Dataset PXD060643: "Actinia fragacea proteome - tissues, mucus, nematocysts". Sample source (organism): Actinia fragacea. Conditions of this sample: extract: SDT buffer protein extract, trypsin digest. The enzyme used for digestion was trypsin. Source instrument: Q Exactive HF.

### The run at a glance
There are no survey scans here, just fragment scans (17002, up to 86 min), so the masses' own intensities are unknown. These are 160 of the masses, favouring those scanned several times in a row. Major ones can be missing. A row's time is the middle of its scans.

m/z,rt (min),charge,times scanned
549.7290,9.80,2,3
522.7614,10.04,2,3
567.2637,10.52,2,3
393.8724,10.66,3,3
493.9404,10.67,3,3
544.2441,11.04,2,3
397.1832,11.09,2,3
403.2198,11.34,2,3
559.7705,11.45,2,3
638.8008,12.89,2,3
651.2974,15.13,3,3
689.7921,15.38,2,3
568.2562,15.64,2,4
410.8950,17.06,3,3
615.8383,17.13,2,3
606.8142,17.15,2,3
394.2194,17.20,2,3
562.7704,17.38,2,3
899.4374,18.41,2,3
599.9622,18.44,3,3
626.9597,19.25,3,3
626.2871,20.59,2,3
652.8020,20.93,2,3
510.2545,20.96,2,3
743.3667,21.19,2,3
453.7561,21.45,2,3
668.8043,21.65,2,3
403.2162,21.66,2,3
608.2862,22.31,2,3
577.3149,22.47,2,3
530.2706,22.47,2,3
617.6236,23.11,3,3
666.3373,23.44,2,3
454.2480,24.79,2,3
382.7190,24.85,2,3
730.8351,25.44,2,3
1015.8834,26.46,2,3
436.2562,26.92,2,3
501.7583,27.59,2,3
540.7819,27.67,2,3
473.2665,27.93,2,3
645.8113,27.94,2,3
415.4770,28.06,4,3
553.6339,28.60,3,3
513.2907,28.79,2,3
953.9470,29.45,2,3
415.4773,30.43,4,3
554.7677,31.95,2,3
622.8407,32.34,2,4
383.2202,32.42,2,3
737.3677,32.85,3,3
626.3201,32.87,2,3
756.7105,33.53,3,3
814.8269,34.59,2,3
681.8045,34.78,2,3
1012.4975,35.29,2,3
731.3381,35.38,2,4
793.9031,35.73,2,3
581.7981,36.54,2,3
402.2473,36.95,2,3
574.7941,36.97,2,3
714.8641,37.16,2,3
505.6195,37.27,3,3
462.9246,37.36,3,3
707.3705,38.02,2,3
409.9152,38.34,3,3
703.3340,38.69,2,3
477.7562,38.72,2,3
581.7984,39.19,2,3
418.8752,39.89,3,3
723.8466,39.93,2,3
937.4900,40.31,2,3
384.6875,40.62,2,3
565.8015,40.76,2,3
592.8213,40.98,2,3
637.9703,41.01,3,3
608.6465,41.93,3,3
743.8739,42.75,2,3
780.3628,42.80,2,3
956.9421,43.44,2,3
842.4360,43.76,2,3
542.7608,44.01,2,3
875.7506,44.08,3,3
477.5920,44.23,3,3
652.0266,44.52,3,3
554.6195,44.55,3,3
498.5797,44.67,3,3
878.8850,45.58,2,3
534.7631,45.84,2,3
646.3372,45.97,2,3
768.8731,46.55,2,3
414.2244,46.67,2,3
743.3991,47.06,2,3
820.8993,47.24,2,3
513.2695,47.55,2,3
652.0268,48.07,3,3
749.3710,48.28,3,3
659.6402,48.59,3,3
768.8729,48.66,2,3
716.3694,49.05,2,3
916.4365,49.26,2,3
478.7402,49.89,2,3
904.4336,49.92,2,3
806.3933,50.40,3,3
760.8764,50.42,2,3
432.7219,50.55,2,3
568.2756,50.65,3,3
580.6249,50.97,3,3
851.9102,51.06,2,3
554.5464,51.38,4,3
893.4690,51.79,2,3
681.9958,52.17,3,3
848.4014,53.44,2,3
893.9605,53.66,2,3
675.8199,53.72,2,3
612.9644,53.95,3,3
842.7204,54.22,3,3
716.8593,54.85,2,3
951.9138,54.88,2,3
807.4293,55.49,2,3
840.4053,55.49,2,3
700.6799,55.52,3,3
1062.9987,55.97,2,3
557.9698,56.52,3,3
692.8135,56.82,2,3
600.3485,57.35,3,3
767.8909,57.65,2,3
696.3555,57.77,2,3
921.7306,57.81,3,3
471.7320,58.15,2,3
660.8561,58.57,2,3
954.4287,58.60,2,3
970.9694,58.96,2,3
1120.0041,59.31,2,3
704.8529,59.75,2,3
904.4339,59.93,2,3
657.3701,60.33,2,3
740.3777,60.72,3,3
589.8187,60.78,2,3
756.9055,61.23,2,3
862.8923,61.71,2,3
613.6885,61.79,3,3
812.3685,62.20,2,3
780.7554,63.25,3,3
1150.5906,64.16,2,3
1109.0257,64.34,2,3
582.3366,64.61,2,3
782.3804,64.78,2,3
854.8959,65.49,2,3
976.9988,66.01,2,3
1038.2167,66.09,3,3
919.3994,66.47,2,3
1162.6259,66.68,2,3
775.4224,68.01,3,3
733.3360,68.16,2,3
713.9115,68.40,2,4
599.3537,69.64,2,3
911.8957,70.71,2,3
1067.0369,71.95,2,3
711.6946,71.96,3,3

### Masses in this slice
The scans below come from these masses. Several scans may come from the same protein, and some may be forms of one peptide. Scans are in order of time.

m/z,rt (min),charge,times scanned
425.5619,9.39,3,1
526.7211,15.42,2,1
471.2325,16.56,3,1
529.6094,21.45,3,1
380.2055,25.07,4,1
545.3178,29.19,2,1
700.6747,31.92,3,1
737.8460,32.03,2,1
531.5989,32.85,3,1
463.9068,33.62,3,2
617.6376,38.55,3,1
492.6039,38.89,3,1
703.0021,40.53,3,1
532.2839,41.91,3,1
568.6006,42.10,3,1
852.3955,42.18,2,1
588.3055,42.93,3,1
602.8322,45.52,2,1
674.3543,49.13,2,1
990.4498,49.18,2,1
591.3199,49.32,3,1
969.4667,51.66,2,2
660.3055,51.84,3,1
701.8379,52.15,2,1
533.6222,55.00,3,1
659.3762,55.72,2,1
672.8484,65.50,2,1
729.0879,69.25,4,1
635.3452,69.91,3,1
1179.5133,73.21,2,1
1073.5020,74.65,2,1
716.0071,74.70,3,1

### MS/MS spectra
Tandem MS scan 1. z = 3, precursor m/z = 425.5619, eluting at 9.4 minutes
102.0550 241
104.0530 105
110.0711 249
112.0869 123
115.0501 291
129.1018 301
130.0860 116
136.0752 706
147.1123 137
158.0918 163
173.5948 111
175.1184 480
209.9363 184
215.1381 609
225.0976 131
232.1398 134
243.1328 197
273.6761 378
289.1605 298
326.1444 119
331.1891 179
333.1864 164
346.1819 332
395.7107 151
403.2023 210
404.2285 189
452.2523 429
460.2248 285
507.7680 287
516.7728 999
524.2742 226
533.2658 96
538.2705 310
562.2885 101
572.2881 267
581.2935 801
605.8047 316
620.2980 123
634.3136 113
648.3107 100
Peak annotations:
y1 +R	175.12
y4++ +SKR	273.68
y5++ +D	331.19
y6++ +E	395.71
y7++ +L	452.25
y8++ +E	516.77
y9++ +E	581.29
b2 +LE	243.13
y1-NH3	158.09
y8-H2O++	507.77
y9-H2O++	572.29
a2	215.14
imm(E)	102.06
imm(R-NH3)	112.09
Rank 1: LEELEDSKRR (very high)
From: Myosin heavy chain, striated muscle-like isoform X1 (LOC116299520, A0A6P8IE54, Actinia tenebrosa)

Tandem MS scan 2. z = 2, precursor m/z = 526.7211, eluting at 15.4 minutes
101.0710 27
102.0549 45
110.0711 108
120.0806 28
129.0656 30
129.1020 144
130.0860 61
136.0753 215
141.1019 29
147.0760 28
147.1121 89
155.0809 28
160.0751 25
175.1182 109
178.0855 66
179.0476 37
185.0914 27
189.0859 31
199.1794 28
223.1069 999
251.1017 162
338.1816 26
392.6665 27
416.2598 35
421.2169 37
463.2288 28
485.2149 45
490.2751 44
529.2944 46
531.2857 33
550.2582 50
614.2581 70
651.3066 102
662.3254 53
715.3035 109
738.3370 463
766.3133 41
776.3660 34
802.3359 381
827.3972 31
Peak annotations:
y1 +R	175.12
y2 +Y	338.18
y3 +M[+15.9949]	485.21
y4 +E	614.26
y5 +T	715.30
y6 +S	802.34
b2 +SY	251.10
y3-CH4SO	421.22
y4-CH4SO	550.26
y5-CH4SO	651.31
y6-CH4SO	738.34
y6-H2O++	392.67
a2	223.11
ST internal	189.09
imm(E)	102.05
imm(Y)	136.08
Rank 1: SYSTEM[+15.9949]YR (very high)
From: Myosin heavy chain, striated muscle-like isoform X1 (LOC116299520, A0A6P8IE54, Actinia tenebrosa)

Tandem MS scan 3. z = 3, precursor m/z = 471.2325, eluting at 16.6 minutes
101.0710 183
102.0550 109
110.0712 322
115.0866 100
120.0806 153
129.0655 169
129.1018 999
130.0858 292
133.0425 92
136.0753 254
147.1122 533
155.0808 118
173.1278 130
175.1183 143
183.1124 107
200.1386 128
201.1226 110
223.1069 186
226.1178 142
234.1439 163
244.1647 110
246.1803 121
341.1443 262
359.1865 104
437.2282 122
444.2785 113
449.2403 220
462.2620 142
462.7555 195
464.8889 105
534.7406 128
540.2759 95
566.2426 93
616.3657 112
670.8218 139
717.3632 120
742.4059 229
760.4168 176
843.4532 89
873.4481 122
Peak annotations:
y1 +K	147.11
y2 +S	234.14
y4 +PL	444.28
y8	760.42
y9++ +H	449.24
y14++	670.82
b2 +AG	129.07
y1-H2O	129.10
y1-NH3	130.09
y8-H2O	742.41
a2	101.07
imm(H)	110.07
Rank 1: AGDDGVHGASTPLSK (very high)
From: Ragulator complex protein LAMTOR1 (LOC116292594, A0A6P8HHC1, Actinia tenebrosa)

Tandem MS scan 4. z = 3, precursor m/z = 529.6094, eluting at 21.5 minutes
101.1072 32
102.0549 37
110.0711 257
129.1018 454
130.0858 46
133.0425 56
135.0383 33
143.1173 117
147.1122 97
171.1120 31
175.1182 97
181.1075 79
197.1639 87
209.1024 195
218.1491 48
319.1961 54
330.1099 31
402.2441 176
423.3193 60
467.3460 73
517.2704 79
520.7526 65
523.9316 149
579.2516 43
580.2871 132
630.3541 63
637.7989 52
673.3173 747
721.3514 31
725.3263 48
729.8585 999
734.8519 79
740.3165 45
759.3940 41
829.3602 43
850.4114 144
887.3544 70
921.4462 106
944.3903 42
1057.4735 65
Peak annotations:
y1 +R	175.12
y3 +NL	402.24
y4 +D	517.27
y5 +I	630.35
y6 +E	759.39
y9++ +RDE	580.29
y10++ +D	637.80
y11++ +A	673.32
y12++ +L	729.86
y12-NH3++	721.35
a1	101.11
precursor-NH3+++	523.93
imm(E)	102.05
Rank 1: KLADRDEEIDNLR (very high)
From: Myosin heavy chain, striated muscle-like isoform X1 (LOC116299520, A0A6P8IE54, Actinia tenebrosa)

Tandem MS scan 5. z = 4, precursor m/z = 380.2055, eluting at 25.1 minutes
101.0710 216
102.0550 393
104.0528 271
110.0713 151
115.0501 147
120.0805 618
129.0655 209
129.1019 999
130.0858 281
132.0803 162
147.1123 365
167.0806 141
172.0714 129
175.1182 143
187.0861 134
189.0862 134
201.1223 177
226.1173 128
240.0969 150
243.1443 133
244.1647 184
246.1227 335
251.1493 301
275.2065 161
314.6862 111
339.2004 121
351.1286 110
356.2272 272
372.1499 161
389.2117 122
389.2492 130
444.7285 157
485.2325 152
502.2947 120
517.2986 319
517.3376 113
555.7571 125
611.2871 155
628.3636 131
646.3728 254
Peak annotations:
y1 +K	147.11
y2 +K	275.21
y4 +EL	517.34
y5 +E	646.37
y6++ +M	389.21
b2 +KN	243.14
b3 +L	356.23
y1-H2O	129.10
y1-NH3	130.09
y5-H2O	628.36
y5-H2O++	314.69
y7-NH3++	444.73
b2-NH3	226.12
b3-NH3	339.20
NLEQ internal	485.23
imm(Q)	101.07
imm(E)	102.06
imm(M)	104.05
Rank 1: KNLEQQMEELKK (very high)
From: Myosin heavy chain, striated muscle-like isoform X1 (LOC116299520, A0A6P8IE54, Actinia tenebrosa)

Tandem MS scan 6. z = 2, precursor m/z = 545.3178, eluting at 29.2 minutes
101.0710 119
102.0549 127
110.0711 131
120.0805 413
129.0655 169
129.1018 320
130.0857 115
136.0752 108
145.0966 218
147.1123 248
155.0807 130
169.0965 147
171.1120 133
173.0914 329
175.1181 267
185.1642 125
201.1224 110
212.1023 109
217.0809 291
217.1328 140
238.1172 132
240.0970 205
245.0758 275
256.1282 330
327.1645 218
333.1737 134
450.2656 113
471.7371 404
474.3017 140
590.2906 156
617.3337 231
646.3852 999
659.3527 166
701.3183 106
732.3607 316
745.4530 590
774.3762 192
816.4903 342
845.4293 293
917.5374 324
Peak annotations:
y1 +R	175.12
y4 +SVL	474.30
y6 +TA	646.39
y7 +V	745.45
y8 +A	816.49
y9 +T	917.54
b2 +AT	173.09
y9-H2O++	450.27
b2-H2O	155.08
b3-H2O	256.13
b4-H2O	327.16
a2	145.10
AV internal	171.11
VT internal	201.12
Rank 1: ATTAVTASVLR (very high)
From: Aspartyl aminopeptidase (LOC116295452, A0A6P8HRV8, Actinia tenebrosa)

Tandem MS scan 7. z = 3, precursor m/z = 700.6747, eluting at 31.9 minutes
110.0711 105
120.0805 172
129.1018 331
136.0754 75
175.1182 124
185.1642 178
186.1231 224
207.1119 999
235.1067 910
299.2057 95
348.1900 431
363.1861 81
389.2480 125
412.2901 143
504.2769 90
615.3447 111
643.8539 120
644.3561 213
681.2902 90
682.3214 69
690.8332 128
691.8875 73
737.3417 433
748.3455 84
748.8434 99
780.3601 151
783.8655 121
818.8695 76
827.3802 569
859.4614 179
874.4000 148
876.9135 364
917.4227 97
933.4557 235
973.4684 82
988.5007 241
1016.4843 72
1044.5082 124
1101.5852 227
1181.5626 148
Peak annotations:
y3 +SEK	363.19
y6 +PNY	737.34
y7 +H	874.40
y8 +V	973.47
y9 +A	1044.51
y10 +H	1181.56
y12++ +QA	690.83
y13++ +D	748.35
y14++ +A	783.87
y15++ +S	827.38
y16++ +V	876.91
y17++ +L	933.46
b2 +SF	235.11
b3 +L	348.19
y1-H2O	129.10
y12-NH3++	682.32
y15-NH3++	818.87
a2	207.11
imm(H)	110.07
imm(F)	120.08
imm(Y)	136.08
y13++ 13C	748.84
Rank 1: SFLVSADQAHAVHPNYSEK (very high)
From: Aspartyl aminopeptidase (LOC116295452, A0A6P8HRV8, Actinia tenebrosa)
Likely interfering peptide: IGKLENQIDTLR (2+), giving y1 175.12, b3 299.21, y3 389.25, b4 412.29, y4 504.28, y7 859.46, y8 988.50, y9 1101.59

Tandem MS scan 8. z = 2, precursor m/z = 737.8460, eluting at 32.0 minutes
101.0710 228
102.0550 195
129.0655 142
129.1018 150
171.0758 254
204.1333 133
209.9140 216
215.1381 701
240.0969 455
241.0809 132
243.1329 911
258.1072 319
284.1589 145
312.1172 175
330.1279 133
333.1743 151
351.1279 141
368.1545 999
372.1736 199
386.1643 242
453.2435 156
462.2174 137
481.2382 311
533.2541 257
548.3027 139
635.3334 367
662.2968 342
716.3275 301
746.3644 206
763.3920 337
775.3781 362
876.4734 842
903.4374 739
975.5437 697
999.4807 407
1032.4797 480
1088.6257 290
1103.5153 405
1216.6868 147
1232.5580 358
Peak annotations:
y2 +GK	204.13
y3 +E	333.17
y4 +E	462.22
y5 +A	533.25
y6 +E	662.30
y7 +L	775.38
y9 +GA	903.44
y10 +E	1032.48
y11 +A	1103.52
y12 +E	1232.56
b2 +LE	243.13
b3 +E	372.17
y1-H2O	129.10
a2	215.14
AEG-H2O internal	240.10
AEG internal	258.11
EEA-H2O internal	312.12
EEA internal	330.13
imm(E)	102.06
Rank 1: LEEAEGALEAEEGK (very high)
From: Myosin heavy chain, striated muscle-like isoform X1 (LOC116299520, A0A6P8IE54, Actinia tenebrosa)

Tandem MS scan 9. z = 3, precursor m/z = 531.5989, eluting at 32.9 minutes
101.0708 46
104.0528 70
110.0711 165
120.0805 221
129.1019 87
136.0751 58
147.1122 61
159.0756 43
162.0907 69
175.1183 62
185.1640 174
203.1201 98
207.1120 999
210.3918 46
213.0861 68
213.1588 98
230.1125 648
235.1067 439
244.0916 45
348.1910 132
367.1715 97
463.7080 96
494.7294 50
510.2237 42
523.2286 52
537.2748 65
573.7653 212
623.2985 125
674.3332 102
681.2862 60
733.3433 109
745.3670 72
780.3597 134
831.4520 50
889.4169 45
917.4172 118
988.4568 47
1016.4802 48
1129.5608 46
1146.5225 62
Against scan 7, the neutral mass is about 507.23 Da lighter. Shared peaks include that scan's b2 and b3. Shifted by that mass, divided by the ion's charge: scan 7's y6 to 230.11 (y2 here), y7 to 367.17 (y3 here), y9 to 537.27 (y5 here), y10 to 674.33 (y6 here), y13++ to 494.73 (y9++ here).
Peak annotations:
y2 +PN	230.11
y3 +H	367.17
y5 +AV	537.27
y6 +H	674.33
y7 +A	745.37
y9 +DQ	988.46
y9++	494.73
y11 +SA	1146.52
y11++	573.77
y12++ +V	623.30
b2 +SF	235.11
b3 +L	348.19
y2-NH3	213.09
a2	207.11
SA internal	159.08
LV-CO internal	185.16
LV internal	213.16
DQ internal	244.09
imm(Q)	101.07
imm(H)	110.07
imm(F)	120.08
Rank 1: SFLVSADQAHAVHPN (very high)
From: Aspartyl aminopeptidase (LOC116295452, A0A6P8HRV8, Actinia tenebrosa)

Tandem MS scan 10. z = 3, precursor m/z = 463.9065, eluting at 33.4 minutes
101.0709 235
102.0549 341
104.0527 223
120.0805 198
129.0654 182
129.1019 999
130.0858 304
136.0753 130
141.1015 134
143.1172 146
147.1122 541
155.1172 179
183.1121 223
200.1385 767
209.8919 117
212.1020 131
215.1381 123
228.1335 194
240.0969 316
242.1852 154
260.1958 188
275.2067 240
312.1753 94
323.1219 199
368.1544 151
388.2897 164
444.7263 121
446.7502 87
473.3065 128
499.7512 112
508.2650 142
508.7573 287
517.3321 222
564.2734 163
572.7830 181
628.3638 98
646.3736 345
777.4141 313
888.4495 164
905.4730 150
Against scan 5, the neutral mass is about 128.10 Da lighter. The peaks in common include scan 5's y1, y2, y4 and y5. Moved by the same mass: that scan's b3 to 228.13 (b2 here).
Peak annotations:
y1 +K	147.11
y2 +K	275.21
y3 +L	388.29
y4 +E	517.33
y5 +E	646.37
y6 +M	777.41
y7 +Q	905.47
b2 +NL	228.13
y1-H2O	129.10
y1-NH3	130.09
y5-H2O	628.36
y7-NH3	888.45
y7-NH3++	444.73
y8-H2O++	508.27
y8-NH3++	508.76
y9-H2O++	572.78
a2	200.14
LK internal	242.19
imm(Q)	101.07
imm(E)	102.05
imm(M)	104.05
Rank 1: NLEQQMEELKK (very high)
From: Myosin heavy chain, striated muscle-like isoform X1 (LOC116299520, A0A6P8IE54, Actinia tenebrosa)

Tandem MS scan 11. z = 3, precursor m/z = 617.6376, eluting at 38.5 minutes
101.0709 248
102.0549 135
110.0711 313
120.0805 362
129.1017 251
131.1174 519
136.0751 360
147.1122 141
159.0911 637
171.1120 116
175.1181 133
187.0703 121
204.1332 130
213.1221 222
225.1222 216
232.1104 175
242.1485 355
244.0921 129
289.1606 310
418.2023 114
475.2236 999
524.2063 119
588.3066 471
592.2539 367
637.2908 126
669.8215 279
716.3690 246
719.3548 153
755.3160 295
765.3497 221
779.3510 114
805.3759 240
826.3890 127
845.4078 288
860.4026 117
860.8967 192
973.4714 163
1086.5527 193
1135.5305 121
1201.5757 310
Peak annotations:
y1 +R	175.12
y3 +GG	289.16
y4 +E	418.20
y5 +G	475.22
y6 +L	588.31
y7 +Q	716.37
y8 +E	845.41
y9 +Q	973.47
y10 +L	1086.55
y11 +D	1201.58
y12++ +H	669.82
y13++ +V	719.35
y15++ +GD	805.38
b2 +LQ	242.15
b7	765.35
b10 +LQE	1135.53
y16-H2O++	860.40
y16-NH3++	860.90
b2-NH3	225.12
LG internal	171.11
GE internal	187.07
GEG internal	244.09
imm(Q)	101.07
imm(E)	102.05
imm(H)	110.07
Rank 1: LQGDVHDLQEQLGEGGR (very high)
From: Myosin heavy chain, striated muscle-like isoform X1 (LOC116299520, A0A6P8IE54, Actinia tenebrosa)

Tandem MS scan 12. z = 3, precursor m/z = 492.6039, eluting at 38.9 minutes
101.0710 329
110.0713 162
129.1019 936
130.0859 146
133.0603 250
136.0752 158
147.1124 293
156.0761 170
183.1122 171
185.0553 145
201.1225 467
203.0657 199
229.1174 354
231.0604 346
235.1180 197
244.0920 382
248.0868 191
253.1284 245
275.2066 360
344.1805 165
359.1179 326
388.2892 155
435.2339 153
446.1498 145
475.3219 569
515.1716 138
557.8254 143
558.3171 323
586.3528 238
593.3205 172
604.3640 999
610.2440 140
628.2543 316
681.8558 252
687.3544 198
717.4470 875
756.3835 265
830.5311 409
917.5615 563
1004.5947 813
Peak annotations:
y1 +K	147.11
y2 +K	275.21
y3 +L	388.29
y4 +S	475.32
y5 +E	604.36
y6 +I	717.45
y7 +L	830.53
y8 +S	917.56
y9 +S	1004.59
y12++ +DDQ	681.86
b2 +ID	229.12
y1-H2O	129.10
y1-NH3	130.09
y5-H2O	586.35
y10-H2O++	557.83
y10-NH3++	558.32
b6-H2O	628.25
a2	201.12
DD-CO internal	203.07
DD internal	231.06
DQ internal	244.09
DDQ internal	359.12
DDQS internal	446.15
imm(Q)	101.07
Rank 1: IDDQSSLIESLKK (very high)
From: Myosin heavy chain, striated muscle-like isoform X1 (LOC116299520, A0A6P8IE54, Actinia tenebrosa)

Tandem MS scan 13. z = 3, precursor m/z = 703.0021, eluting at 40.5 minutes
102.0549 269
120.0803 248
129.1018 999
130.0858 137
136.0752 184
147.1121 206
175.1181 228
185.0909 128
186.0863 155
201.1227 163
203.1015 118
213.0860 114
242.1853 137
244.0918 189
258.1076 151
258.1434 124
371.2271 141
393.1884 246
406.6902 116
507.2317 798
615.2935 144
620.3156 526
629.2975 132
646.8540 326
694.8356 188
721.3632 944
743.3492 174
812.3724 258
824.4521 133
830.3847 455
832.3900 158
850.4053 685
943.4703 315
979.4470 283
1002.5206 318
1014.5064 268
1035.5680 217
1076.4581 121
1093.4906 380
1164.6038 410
Peak annotations:
y1 +R	175.12
y3 +SM	393.19
y4 +N	507.23
y5 +I	620.32
y6 +T	721.36
y7 +E	850.41
y8 +E	979.45
y9 +N	1093.49
b5	615.29
b6 +Q	743.35
b7 +S	830.38
b8 +L	943.47
b9 +A	1014.51
b11++ +NE	629.30
y7-H2O	832.39
y9-NH3	1076.46
b7-H2O	812.37
b7-H2O++	406.69
AN internal	186.09
SL internal	201.12
NE internal	244.09
EQ internal	258.11
imm(E)	102.05
Rank 1: KDLEEQSLANEETINSMR (very high)
From: Myosin heavy chain, striated muscle-like isoform X1 (LOC116299520, A0A6P8IE54, Actinia tenebrosa)

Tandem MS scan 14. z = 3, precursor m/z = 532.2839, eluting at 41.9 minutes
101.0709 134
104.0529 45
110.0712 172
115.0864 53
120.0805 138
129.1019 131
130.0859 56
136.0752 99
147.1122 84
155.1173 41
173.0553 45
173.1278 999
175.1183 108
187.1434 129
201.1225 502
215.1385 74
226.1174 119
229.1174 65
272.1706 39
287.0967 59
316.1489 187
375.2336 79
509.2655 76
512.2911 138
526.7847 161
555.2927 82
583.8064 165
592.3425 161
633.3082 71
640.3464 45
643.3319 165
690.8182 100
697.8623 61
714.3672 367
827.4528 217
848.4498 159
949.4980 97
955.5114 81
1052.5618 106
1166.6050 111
Peak annotations:
y1 +R	175.12
y3 +SI	375.23
y4 +H	512.29
y5 +M	643.33
y6 +A	714.37
y7 +L	827.45
y8 +Q	955.51
y9 +P	1052.56
y9++	526.78
y10++ +G	555.29
y11 +G	1166.61
y11++	583.81
y12++ +I	640.35
y13++ +D	697.86
b2 +TV	201.12
b3 +D	316.15
a2	173.13
PQ internal	226.12
DI internal	229.12
imm(Q)	101.07
imm(M)	104.05
imm(H)	110.07
Rank 1: TVDIGGPQLAMHSIR (very high)
From: Aspartyl aminopeptidase (LOC116295452, A0A6P8HRV8, Actinia tenebrosa)

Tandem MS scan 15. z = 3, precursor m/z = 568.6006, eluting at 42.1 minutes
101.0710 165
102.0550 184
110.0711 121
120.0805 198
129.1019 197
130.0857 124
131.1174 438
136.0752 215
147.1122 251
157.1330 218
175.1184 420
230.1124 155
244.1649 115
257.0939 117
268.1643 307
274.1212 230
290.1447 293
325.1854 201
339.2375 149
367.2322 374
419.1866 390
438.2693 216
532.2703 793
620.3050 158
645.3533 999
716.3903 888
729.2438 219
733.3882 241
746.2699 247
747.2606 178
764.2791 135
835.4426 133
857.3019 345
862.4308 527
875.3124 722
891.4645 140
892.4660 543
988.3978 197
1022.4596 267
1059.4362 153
Peak annotations:
y1 +R	175.12
y2 +D	290.14
y3 +E	419.19
y4 +L	532.27
y5 +L	645.35
y6 +A	716.39
b6	747.26
b7 +Q	875.31
b8 +I	988.40
b9 +A	1059.44
b6-H2O	729.24
b7-H2O	857.30
a1	102.06
imm(Q)	101.07
imm(H)	110.07
imm(Y)	136.08
Rank 1: EYDHSDQIALLEDR (very high)
From: Tropomyosin-1-like (LOC116307355, A0A6P8J928, Actinia tenebrosa)

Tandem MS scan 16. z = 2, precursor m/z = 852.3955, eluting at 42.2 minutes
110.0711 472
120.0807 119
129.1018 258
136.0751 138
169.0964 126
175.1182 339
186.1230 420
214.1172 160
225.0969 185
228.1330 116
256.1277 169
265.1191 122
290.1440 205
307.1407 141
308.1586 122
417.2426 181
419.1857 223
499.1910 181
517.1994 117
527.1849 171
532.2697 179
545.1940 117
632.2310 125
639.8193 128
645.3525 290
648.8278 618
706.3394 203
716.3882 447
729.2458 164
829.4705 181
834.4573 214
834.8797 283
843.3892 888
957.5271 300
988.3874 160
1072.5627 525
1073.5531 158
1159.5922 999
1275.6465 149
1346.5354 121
Same neutral mass as scan 15, in a different charge state and at about the same time. The peaks in common include that scan's b8, y1, y2, y3, y4, y5 and y6.
Peak annotations:
y1 +R	175.12
y2 +D	290.14
y3 +E	419.19
y4 +L	532.27
y5 +L	645.35
y6 +A	716.39
y7 +I	829.47
y8 +Q	957.53
y9 +D	1072.56
y10 +S	1159.59
y11++ +H	648.83
y12++ +D	706.34
b4	545.19
b5 +S	632.23
b8 +DQI	988.39
y11-H2O++	639.82
b4-H2O	527.18
b6-H2O	729.25
a2	265.12
a4	517.20
precursor-H2O++	843.39
HS internal	225.10
imm(H)	110.07
imm(Y)	136.08
Rank 1: EYDHSDQIALLEDR (very high)
From: Tropomyosin-1-like (LOC116307355, A0A6P8J928, Actinia tenebrosa)

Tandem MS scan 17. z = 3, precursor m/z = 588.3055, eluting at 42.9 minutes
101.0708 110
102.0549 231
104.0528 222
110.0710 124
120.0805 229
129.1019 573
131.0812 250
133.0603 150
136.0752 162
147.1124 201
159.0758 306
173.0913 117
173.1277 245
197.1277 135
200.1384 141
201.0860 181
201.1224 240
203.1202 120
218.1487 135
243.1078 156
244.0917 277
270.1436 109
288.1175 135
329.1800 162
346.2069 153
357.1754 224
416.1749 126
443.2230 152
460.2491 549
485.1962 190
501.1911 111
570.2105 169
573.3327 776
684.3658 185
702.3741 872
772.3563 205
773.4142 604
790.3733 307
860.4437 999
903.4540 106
Peak annotations: none
Rank 1: no confident match

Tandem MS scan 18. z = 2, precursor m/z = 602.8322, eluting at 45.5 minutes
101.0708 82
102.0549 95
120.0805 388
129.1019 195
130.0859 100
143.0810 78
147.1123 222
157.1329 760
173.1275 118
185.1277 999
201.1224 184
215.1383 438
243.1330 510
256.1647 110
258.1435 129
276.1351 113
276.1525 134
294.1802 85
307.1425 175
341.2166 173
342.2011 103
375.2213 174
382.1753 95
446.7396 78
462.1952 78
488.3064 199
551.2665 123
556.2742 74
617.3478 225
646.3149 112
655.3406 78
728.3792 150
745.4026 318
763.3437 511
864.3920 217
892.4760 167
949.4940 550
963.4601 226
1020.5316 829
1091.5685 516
Peak annotations:
y1 +K	147.11
y2 +E	276.15
y3 +V	375.22
y4 +L	488.31
y5 +E	617.35
y6 +Q	745.40
y7 +F	892.48
y7++	446.74
y8 +G	949.49
y9 +A	1020.53
y10 +A	1091.57
b2 +IA	185.13
b3 +A	256.16
y1-H2O	129.10
y1-NH3	130.09
y2-H2O	258.14
y6-NH3	728.38
a2	157.13
AA internal	143.08
EL-CO internal	215.14
EL internal	243.13
FQ internal	276.14
ELV internal	342.20
GFQE internal	462.20
imm(Q)	101.07
imm(E)	102.05
imm(F)	120.08
Rank 1: IAAGFQELVEK (very high)
From: Aspartyl aminopeptidase (LOC116295452, A0A6P8HRV8, Actinia tenebrosa)

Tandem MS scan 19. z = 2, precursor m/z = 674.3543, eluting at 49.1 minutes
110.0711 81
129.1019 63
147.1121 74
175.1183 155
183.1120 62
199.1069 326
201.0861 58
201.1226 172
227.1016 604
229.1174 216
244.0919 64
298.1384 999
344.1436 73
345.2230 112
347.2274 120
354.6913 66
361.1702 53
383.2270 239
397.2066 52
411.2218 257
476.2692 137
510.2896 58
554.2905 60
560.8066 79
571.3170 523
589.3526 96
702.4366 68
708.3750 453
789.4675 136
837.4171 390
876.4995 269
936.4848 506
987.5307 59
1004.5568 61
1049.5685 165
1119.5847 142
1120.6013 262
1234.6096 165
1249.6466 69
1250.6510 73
Relative to scan 12, this peptide measures about 128.10 Da lighter. The peaks in common include scan 12's b2 and y1. Shifted by that mass: scan 12's y4 to 347.23 (y3 here), y5 to 476.27 (y4 here), y6 to 589.35 (y5 here), y7 to 702.44 (y6 here), y8 to 789.47 (y7 here).
Peak annotations:
y1 +K	147.11
y3 +SL	347.23
y4 +E	476.27
y5 +I	589.35
y6 +L	702.44
y7 +S	789.47
y8 +S	876.50
y9 +Q	1004.56
y10 +D	1119.58
y11 +D	1234.61
b2 +ID	229.12
b3 +D	344.14
y1-H2O	129.10
y9-NH3	987.53
a2	201.12
Rank 1: IDDQSSLIESLK (very high)
From: Myosin heavy chain, striated muscle-like isoform X1 (LOC116299520, A0A6P8IE54, Actinia tenebrosa)

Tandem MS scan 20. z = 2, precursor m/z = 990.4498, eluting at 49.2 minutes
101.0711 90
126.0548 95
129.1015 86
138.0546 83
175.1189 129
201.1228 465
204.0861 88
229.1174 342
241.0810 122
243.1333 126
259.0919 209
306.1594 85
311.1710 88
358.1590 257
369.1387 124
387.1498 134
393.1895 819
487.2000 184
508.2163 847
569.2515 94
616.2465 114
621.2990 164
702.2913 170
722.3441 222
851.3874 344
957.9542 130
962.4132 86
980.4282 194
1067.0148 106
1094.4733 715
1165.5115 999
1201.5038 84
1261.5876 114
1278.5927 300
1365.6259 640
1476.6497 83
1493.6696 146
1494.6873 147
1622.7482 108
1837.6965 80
Peak annotations:
y1 +R	175.12
y2 +M	306.16
y3 +S	393.19
y4 +N[+0.9840]	508.22
y5 +I	621.30
y6 +T	722.34
y7 +E	851.39
y8 +E	980.43
y9 +N	1094.47
y10 +A	1165.51
y11 +L	1278.59
y12 +S	1365.63
y13 +Q	1493.67
b2 +DL	229.12
b3 +E	358.16
b4 +E	487.20
b6 +QS	702.29
y8-H2O	962.41
y13-NH3	1476.65
a2	201.12
EE-H2O internal	241.08
LE internal	243.13
EE internal	259.09
EEQ-H2O internal	369.14
EEQ internal	387.15
imm(Q)	101.07
Rank 1: DLEEQSLANEETIN[+0.9840]SMR (very high)
From: Myosin heavy chain, striated muscle-like isoform X1 (LOC116299520, A0A6P8IE54, Actinia tenebrosa)

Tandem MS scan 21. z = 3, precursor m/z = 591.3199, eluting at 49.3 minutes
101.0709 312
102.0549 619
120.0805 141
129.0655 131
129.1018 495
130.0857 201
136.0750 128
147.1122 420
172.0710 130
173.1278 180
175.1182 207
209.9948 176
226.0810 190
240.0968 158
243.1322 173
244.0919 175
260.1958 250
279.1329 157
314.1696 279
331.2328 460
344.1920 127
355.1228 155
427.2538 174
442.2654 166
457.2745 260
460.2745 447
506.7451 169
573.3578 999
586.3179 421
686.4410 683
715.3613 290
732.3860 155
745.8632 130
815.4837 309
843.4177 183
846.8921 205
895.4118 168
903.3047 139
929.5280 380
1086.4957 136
Peak annotations:
y1 +K	147.11
y2 +L	260.20
y3 +A	331.23
y4 +E	460.27
y5 +L	573.36
y6 +L	686.44
y7 +E	815.48
y8 +N	929.53
b3 +KNT	344.19
b4 +L	457.27
b5 +E	586.32
b6 +E	715.36
b7 +Q	843.42
b9 +NE	1086.50
y1-H2O	129.10
y1-NH3	130.09
y4-H2O	442.27
NE-H2O internal	226.08
LE internal	243.13
NE internal	244.09
LEA internal	314.17
LLEA internal	427.25
imm(Q)	101.07
imm(E)	102.05
Rank 1: KNTLEEQNELLEALK (very high)
From: Myosin heavy chain, striated muscle-like isoform X1 (LOC116299520, A0A6P8IE54, Actinia tenebrosa)

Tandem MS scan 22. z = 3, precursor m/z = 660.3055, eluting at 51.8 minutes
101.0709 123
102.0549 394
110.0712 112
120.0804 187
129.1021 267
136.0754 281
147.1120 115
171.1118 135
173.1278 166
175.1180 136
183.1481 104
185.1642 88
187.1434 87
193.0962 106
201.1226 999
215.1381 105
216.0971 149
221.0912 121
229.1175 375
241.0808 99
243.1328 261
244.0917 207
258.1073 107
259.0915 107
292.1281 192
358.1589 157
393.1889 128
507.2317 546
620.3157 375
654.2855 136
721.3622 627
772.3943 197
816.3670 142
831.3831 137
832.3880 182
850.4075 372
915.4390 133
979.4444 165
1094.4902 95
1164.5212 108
Relative to scan 20, the neutral mass is about 0.99 Da lighter. Recurring here: that scan's b2, b3, y1 and y3. Shifted by that mass: scan 20's y4 to 507.23, y5 to 620.32, y6 to 721.36, y7 to 850.41, y8 to 979.44.
Peak annotations:
y1 +R	175.12
y3 +SM	393.19
y4 +N	507.23
y5 +I	620.32
y6 +T	721.36
y7 +E	850.41
y8 +E	979.44
y10 +AN	1164.52
b2 +DL	229.12
b3 +E	358.16
y7-H2O	832.39
a2	201.12
TI-CO internal	187.14
TI internal	215.14
QS internal	216.10
EE-H2O internal	241.08
LE internal	243.13
NE internal	244.09
EQ internal	258.11
EE internal	259.09
imm(Q)	101.07
imm(E)	102.05
Rank 1: DLEEQSLANEETINSMR (very high)
From: Myosin heavy chain, striated muscle-like isoform X1 (LOC116299520, A0A6P8IE54, Actinia tenebrosa)

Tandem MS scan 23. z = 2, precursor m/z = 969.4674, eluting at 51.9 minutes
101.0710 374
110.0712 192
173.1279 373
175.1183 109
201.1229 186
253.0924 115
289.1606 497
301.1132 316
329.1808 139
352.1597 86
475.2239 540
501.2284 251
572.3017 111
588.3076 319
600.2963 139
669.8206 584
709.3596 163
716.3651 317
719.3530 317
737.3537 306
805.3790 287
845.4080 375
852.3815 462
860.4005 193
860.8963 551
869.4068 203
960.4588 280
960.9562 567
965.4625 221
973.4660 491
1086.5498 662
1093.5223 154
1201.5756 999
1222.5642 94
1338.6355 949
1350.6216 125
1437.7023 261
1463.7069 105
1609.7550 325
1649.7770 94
Compared with scan 11, the neutral mass is about 87.03 Da heavier. The peaks in common include scan 11's y7, y8, y9, y10, y11, y12++, y13++ and y15++. Moved by the same mass: scan 11's b2 to 329.18 (b3 here), b7 to 852.38 (b8 here), b10 to 1222.56 (b11 here).
Peak annotations:
y1 +R	175.12
y3 +GG	289.16
y5 +GE	475.22
y6 +L	588.31
y7 +Q	716.37
y8 +E	845.41
y9 +Q	973.47
y10 +L	1086.55
y11 +D	1201.58
y12 +H	1338.64
y12++	669.82
y13 +V	1437.70
y13++	719.35
y15 +GD	1609.76
y15++	805.38
y16++ +Q	869.41
b2 +SL	201.12
b3 +Q	329.18
b5 +GD	501.23
b6 +V	600.30
b7 +H	737.35
b8 +D	852.38
b9 +L	965.46
b10 +Q	1093.52
b11 +E	1222.56
b12 +Q	1350.62
b13 +L	1463.71
b15 +GE	1649.78
y16-H2O++	860.40
y16-NH3++	860.90
a2	173.13
a6	572.30
a7	709.36
precursor-H2O++	960.46
precursor-NH3++	960.96
HD internal	253.09
QGD internal	301.11
DVH internal	352.16
imm(Q)	101.07
imm(H)	110.07
Rank 1: SLQGDVHDLQEQLGEGGR (very high)
From: Myosin heavy chain, striated muscle-like isoform X1 (LOC116299520, A0A6P8IE54, Actinia tenebrosa)

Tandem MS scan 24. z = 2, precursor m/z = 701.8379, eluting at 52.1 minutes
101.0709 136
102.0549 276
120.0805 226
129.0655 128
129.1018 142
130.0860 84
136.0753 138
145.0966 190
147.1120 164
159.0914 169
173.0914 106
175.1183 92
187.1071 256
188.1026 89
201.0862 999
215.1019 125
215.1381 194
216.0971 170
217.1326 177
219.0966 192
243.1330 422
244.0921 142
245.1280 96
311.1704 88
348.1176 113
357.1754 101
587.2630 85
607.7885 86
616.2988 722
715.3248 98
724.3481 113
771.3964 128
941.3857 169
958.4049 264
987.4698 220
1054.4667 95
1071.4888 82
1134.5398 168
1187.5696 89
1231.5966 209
Peak annotations:
y2 +EA	219.10
y10	1187.57
b2 +NT	216.10
b5 +LEE	587.26
b6 +Q	715.32
b8 +NE	958.40
b9 +L	1071.49
y2-H2O	201.09
b3-H2O	311.17
b8-NH3	941.39
b9-NH3	1054.47
a2	188.10
NEL internal	357.18
imm(Q)	101.07
imm(E)	102.05
Rank 1: NTLEEQNELLEA (very high)
From: Myosin heavy chain, striated muscle-like isoform X1 (LOC116299520, A0A6P8IE54, Actinia tenebrosa)

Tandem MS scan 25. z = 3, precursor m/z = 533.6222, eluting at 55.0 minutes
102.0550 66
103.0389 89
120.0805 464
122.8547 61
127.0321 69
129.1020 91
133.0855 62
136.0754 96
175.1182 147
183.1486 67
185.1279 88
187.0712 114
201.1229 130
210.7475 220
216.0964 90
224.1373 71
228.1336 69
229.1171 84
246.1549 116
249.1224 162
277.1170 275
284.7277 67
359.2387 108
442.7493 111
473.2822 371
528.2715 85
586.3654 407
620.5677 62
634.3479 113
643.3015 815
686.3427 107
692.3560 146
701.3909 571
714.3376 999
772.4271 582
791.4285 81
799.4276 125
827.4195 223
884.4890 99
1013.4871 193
Peak annotations:
y1 +R	175.12
y2 +A	246.15
y3 +I	359.24
y4 +N	473.28
y5 +L	586.37
y6 +D	701.39
y7 +A	772.43
b4	528.27
b5 +D	643.30
b6 +A	714.34
b7 +L	827.42
b9 +AD	1013.49
a6	686.34
a7	799.43
AL internal	185.13
DA internal	187.07
DL-CO internal	201.12
LN internal	228.13
DL internal	229.12
imm(E)	102.06
Rank 1: RELEDALADLNIAR (very high)
From: Tropomyosin-1-like (LOC116307355, A0A6P8J928, Actinia tenebrosa)

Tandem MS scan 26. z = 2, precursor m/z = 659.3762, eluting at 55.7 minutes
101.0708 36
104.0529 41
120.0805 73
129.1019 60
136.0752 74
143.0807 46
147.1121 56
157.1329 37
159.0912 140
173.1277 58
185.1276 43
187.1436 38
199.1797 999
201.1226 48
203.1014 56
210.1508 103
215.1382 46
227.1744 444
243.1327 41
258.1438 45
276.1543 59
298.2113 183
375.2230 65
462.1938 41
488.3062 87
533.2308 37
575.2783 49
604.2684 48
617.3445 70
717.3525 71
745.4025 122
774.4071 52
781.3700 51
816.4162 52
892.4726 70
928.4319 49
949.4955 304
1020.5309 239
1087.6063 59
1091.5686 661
Against scan 18, the neutral mass is about 113.09 Da heavier. The peaks in common include that scan's y3, y4, y5, y6, y7, y8, y9 and y10. Shifted by that mass: scan 18's b2 to 298.21 (b3 here).
Peak annotations:
y1 +K	147.11
y2 +E	276.15
y3 +V	375.22
y4 +L	488.31
y5 +E	617.34
y6 +Q	745.40
y7 +F	892.47
y8 +G	949.50
y9 +A	1020.53
y10 +A	1091.57
b2 +LI	227.17
b3 +A	298.21
y1-H2O	129.10
y2-H2O	258.14
a2	199.18
AA internal	143.08
IA-CO internal	157.13
IA internal	185.13
EL-CO internal	215.14
EL internal	243.13
GFQE internal	462.19
imm(Q)	101.07
imm(F)	120.08
Rank 1: LIAAGFQELVEK (very high)
From: Aspartyl aminopeptidase (LOC116295452, A0A6P8HRV8, Actinia tenebrosa)

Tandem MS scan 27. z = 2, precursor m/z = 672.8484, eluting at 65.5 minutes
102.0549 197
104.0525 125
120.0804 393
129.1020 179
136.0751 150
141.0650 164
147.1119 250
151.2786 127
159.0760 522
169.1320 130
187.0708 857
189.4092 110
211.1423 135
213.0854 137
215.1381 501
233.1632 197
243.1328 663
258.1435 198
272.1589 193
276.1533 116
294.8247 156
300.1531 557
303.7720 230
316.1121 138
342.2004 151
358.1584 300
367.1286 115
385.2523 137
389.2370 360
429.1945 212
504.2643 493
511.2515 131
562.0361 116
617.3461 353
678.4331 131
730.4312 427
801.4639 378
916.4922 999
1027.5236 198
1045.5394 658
Peak annotations:
y1 +K	147.11
y2 +E	276.15
y3 +L	389.24
y4 +D	504.26
y5 +I	617.35
y6 +L	730.43
y7 +A	801.46
y8 +D	916.49
y9 +E	1045.54
b2 +GE	187.07
b3 +L	300.15
b4 +E	429.19
y1-H2O	129.10
y2-H2O	258.14
y9-H2O	1027.52
a2	159.08
a3	272.16
EL-CO internal	215.14
EL internal	243.13
EDA internal	316.11
LID internal	342.20
LED internal	358.16
imm(E)	102.05
Rank 1: GELEDALIDLEK (very high)
From: Myosin heavy chain, striated muscle-like isoform X1 (LOC116299520, A0A6P8IE54, Actinia tenebrosa)

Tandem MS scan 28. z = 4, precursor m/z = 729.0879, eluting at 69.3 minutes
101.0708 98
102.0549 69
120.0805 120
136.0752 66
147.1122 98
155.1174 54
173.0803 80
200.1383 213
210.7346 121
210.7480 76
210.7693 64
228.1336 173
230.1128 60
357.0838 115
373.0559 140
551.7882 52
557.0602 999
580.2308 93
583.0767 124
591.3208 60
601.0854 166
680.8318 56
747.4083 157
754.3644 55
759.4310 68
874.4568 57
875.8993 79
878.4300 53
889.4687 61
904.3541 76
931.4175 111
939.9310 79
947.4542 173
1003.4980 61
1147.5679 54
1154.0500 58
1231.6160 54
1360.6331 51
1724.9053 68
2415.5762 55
Peak annotations:
y1 +K	147.11
y7	759.43
y8 +D	874.46
y9 +E	1003.50
y10++ +V	551.79
y11 +E	1231.62
y12 +E	1360.63
y12++	680.83
y13++ +F	754.36
y15++ +EN	875.90
y16++ +Q	939.93
b2 +NL	228.13
y16-NH3++	931.42
b8-H2O	904.35
a2	200.14
imm(Q)	101.07
imm(E)	102.05
imm(F)	120.08
imm(Y)	136.08
Rank 1: NLEADYDTLQENFEEVEDGKADIQK (high)
From: Myosin heavy chain, striated muscle-like isoform X1 (LOC116299520, A0A6P8IE54, Actinia tenebrosa)

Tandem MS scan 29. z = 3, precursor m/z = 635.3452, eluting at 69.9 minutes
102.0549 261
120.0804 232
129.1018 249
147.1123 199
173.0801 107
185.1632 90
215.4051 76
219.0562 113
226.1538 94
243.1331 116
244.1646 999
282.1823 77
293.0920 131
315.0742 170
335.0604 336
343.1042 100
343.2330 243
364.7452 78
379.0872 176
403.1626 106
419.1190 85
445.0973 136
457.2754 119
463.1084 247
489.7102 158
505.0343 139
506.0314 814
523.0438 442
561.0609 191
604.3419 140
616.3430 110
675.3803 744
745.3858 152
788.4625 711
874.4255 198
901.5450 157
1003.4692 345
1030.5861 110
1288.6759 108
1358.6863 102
Peak annotations:
y1 +K	147.11
y2 +P	244.16
y3 +V	343.23
y5 +C[+57.0215]I	616.34
y6 +E	745.39
y7 +E	874.43
y8 +E	1003.47
b5	457.28
b6 +F	604.34
b7 +A	675.38
b8 +I	788.46
b9 +L	901.55
b10 +E	1030.59
b12 +EE	1288.68
y1-H2O	129.10
y2-H2O	226.15
LE internal	243.13
EC[+57.0215]I internal	403.16
EEC[+57.0215] internal	419.12
imm(E)	102.05
imm(F)	120.08
Rank 1: KGTGIFAILEEEC[+57.0215]IVPK (very high)
From: Myosin heavy chain, striated muscle-like isoform X1 (LOC116299520, A0A6P8IE54, Actinia tenebrosa)

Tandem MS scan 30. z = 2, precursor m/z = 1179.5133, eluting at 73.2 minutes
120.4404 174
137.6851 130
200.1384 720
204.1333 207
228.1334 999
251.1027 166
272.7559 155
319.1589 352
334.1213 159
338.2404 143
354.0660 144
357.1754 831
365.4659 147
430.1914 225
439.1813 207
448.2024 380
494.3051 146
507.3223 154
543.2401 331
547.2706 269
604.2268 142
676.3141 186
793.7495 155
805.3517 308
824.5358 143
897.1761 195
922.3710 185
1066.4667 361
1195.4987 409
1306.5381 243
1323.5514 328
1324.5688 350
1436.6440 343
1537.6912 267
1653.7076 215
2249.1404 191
Peak annotations:
y2 +GK	204.13
y3 +D	319.16
y4 +E	448.20
y5 +V	547.27
y6 +E	676.31
y7 +E	805.35
y9 +NF	1066.47
y10 +E	1195.50
y11 +Q	1323.55
y12 +L	1436.64
y13 +T	1537.69
b2 +NL	228.13
b3 +E	357.18
b5 +AD	543.24
b8 +YDT	922.37
y4-H2O	430.19
y11-NH3	1306.54
a2	200.14
Rank 1: NLEADYDTLQENFEEVEDGK (very high)
From: Myosin heavy chain, striated muscle-like isoform X1 (LOC116299520, A0A6P8IE54, Actinia tenebrosa)

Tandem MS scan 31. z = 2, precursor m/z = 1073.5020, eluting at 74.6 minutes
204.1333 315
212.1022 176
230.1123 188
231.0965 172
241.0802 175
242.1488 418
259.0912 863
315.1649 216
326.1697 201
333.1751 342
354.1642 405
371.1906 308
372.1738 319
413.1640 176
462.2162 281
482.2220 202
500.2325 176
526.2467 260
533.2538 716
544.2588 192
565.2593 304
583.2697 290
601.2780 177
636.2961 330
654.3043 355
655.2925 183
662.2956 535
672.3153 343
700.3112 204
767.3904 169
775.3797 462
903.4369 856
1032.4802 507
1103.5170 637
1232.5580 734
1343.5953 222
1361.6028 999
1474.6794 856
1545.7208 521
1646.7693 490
Against scan 8, the neutral mass is about 671.31 Da heavier. Recurring here: that scan's y4, y5, y6, y7, y9, y10, y11 and y12.
Peak annotations:
y2 +GK	204.13
y3 +E	333.18
y4 +E	462.22
y5 +A	533.25
y6 +E	662.30
y7 +L	775.38
y9 +GA	903.44
y10 +E	1032.48
y11 +A	1103.52
y12 +E	1232.56
y13 +E	1361.60
y14 +L	1474.68
y15 +A	1545.72
y16 +T	1646.77
b2 +EE	259.09
b3 +L	372.17
b4 +Q	500.23
b5 +T	601.28
b6 +A	672.32
y3-H2O	315.16
y13-H2O	1343.60
b2-H2O	241.08
b3-H2O	354.16
b4-H2O	482.22
b5-H2O	583.27
b6-H2O	654.30
b6-NH3	655.29
b7-H2O	767.39
a2	231.10
QT-H2O internal	212.10
QT internal	230.11
LQ internal	242.15
ELQ internal	371.19
Rank 1: EELQTALEEAEGALEAEEGK (very high)
From: Myosin heavy chain, striated muscle-like isoform X1 (LOC116299520, A0A6P8IE54, Actinia tenebrosa)

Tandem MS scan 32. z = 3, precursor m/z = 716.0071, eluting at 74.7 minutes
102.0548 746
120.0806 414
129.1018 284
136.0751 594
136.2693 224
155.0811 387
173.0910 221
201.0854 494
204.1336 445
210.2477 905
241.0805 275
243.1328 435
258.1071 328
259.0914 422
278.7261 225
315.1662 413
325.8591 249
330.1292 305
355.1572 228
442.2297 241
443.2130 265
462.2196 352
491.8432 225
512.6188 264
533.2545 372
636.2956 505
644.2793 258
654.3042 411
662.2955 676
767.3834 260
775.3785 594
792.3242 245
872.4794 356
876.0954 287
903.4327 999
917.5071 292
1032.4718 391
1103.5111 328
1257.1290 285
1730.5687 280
The same neutral mass as scan 31, in a different charge state and at about the same time. The peaks in common include scan 31's y2, y4, y5, y6, y7, y9, y10 and y11.
Peak annotations:
y2 +GK	204.13
y4 +EE	462.22
y5 +A	533.25
y6 +E	662.30
y7 +L	775.38
y9 +GA	903.43
y10 +E	1032.47
y11 +A	1103.51
b2 +EE	259.09
y1-H2O	129.10
y3-H2O	315.17
y6-H2O	644.28
y9-H2O++	443.21
b2-H2O	241.08
b6-H2O	654.30
b7-H2O	767.38
a1	102.05
TA-H2O internal	155.08
TA internal	173.09
EA internal	201.09
EL internal	243.13
AEG internal	258.11
EEA internal	330.13
Rank 1: EELQTALEEAEGALEAEEGK (high)
From: Myosin heavy chain, striated muscle-like isoform X1 (LOC116299520, A0A6P8IE54, Actinia tenebrosa)

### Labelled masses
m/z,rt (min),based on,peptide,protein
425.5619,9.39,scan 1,LEELEDSKRR,"Myosin heavy chain, striated muscle-like isoform X1 (A0A6P8IE54)"
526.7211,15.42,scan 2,SYSTEM[+15.9949]YR,"Myosin heavy chain, striated muscle-like isoform X1 (A0A6P8IE54)"
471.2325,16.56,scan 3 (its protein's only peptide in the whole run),AGDDGVHGASTPLSK,Ragulator complex protein LAMTOR1 (A0A6P8HHC1) (rests on one peptide)
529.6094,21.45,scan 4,KLADRDEEIDNLR,"Myosin heavy chain, striated muscle-like isoform X1 (A0A6P8IE54)"
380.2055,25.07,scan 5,KNLEQQMEELKK,"Myosin heavy chain, striated muscle-like isoform X1 (A0A6P8IE54)"
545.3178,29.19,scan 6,ATTAVTASVLR,Aspartyl aminopeptidase (A0A6P8HRV8)
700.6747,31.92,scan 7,SFLVSADQAHAVHPNYSEK,Aspartyl aminopeptidase (A0A6P8HRV8)
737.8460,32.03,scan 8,LEEAEGALEAEEGK,"Myosin heavy chain, striated muscle-like isoform X1 (A0A6P8IE54)"
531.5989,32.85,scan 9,SFLVSADQAHAVHPN,Aspartyl aminopeptidase (A0A6P8HRV8)
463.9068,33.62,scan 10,NLEQQMEELKK,"Myosin heavy chain, striated muscle-like isoform X1 (A0A6P8IE54)"
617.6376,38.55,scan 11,LQGDVHDLQEQLGEGGR,"Myosin heavy chain, striated muscle-like isoform X1 (A0A6P8IE54)"
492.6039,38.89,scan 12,IDDQSSLIESLKK,"Myosin heavy chain, striated muscle-like isoform X1 (A0A6P8IE54)"
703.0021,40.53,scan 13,KDLEEQSLANEETINSMR,"Myosin heavy chain, striated muscle-like isoform X1 (A0A6P8IE54)"
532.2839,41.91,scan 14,TVDIGGPQLAMHSIR,Aspartyl aminopeptidase (A0A6P8HRV8)
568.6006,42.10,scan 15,EYDHSDQIALLEDR,Tropomyosin-1-like (A0A6P8J928)
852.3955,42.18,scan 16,EYDHSDQIALLEDR,Tropomyosin-1-like (A0A6P8J928)
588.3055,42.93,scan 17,unknown,-
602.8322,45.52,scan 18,IAAGFQELVEK,Aspartyl aminopeptidase (A0A6P8HRV8)
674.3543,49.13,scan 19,IDDQSSLIESLK,"Myosin heavy chain, striated muscle-like isoform X1 (A0A6P8IE54)"
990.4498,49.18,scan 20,DLEEQSLANEETIN[+0.9840]SMR,"Myosin heavy chain, striated muscle-like isoform X1 (A0A6P8IE54)"
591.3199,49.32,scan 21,KNTLEEQNELLEALK,"Myosin heavy chain, striated muscle-like isoform X1 (A0A6P8IE54)"
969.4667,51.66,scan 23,SLQGDVHDLQEQLGEGGR,"Myosin heavy chain, striated muscle-like isoform X1 (A0A6P8IE54)"
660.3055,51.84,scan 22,DLEEQSLANEETINSMR,"Myosin heavy chain, striated muscle-like isoform X1 (A0A6P8IE54)"
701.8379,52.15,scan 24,NTLEEQNELLEA,"Myosin heavy chain, striated muscle-like isoform X1 (A0A6P8IE54)"
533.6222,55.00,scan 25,RELEDALADLNIAR,Tropomyosin-1-like (A0A6P8J928)
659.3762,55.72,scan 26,LIAAGFQELVEK,Aspartyl aminopeptidase (A0A6P8HRV8)
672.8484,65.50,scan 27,GELEDALIDLEK,"Myosin heavy chain, striated muscle-like isoform X1 (A0A6P8IE54)"
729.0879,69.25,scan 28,NLEADYDTLQENFEEVEDGKADIQK,"Myosin heavy chain, striated muscle-like isoform X1 (A0A6P8IE54)"
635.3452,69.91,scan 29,KGTGIFAILEEEC[+57.0215]IVPK,"Myosin heavy chain, striated muscle-like isoform X1 (A0A6P8IE54)"
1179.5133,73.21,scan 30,NLEADYDTLQENFEEVEDGK,"Myosin heavy chain, striated muscle-like isoform X1 (A0A6P8IE54)"
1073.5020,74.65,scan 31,EELQTALEEAEGALEAEEGK,"Myosin heavy chain, striated muscle-like isoform X1 (A0A6P8IE54)"
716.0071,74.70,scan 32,EELQTALEEAEGALEAEEGK,"Myosin heavy chain, striated muscle-like isoform X1 (A0A6P8IE54)"

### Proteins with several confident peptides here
- Scans 1, 2, 4, 5, 8, 10, 11, 12, 13, 19, 20, 21, 22, 23, 24, 27, 28, 29, 30, 31 and 32: 19 peptides of Myosin heavy chain, striated muscle-like isoform X1 (LOC116299520, A0A6P8IE54, Actinia tenebrosa). These scans cover residues 524-540, 1084-1096, 1166-1183, 1296-1307, 1325-1349, 1373-1382, 1413-1424, 1466-1473, 1475-1489, 1494-1511, 1528-1547 and 1565-1577 of its 1948 residues.
- Scans 6, 7, 9, 14, 18 and 26: 6 peptides of Aspartyl aminopeptidase (LOC116295452, A0A6P8HRV8, Actinia tenebrosa). These scans cover residues 39-50, 344-362, 386-396 and 433-447 of its 479 residues.
- Scans 15, 16 and 25: 2 peptides of Tropomyosin-1-like (LOC116307355, A0A6P8J928, Actinia tenebrosa). These scans cover residues 92-105 and 230-243 of its 244 residues.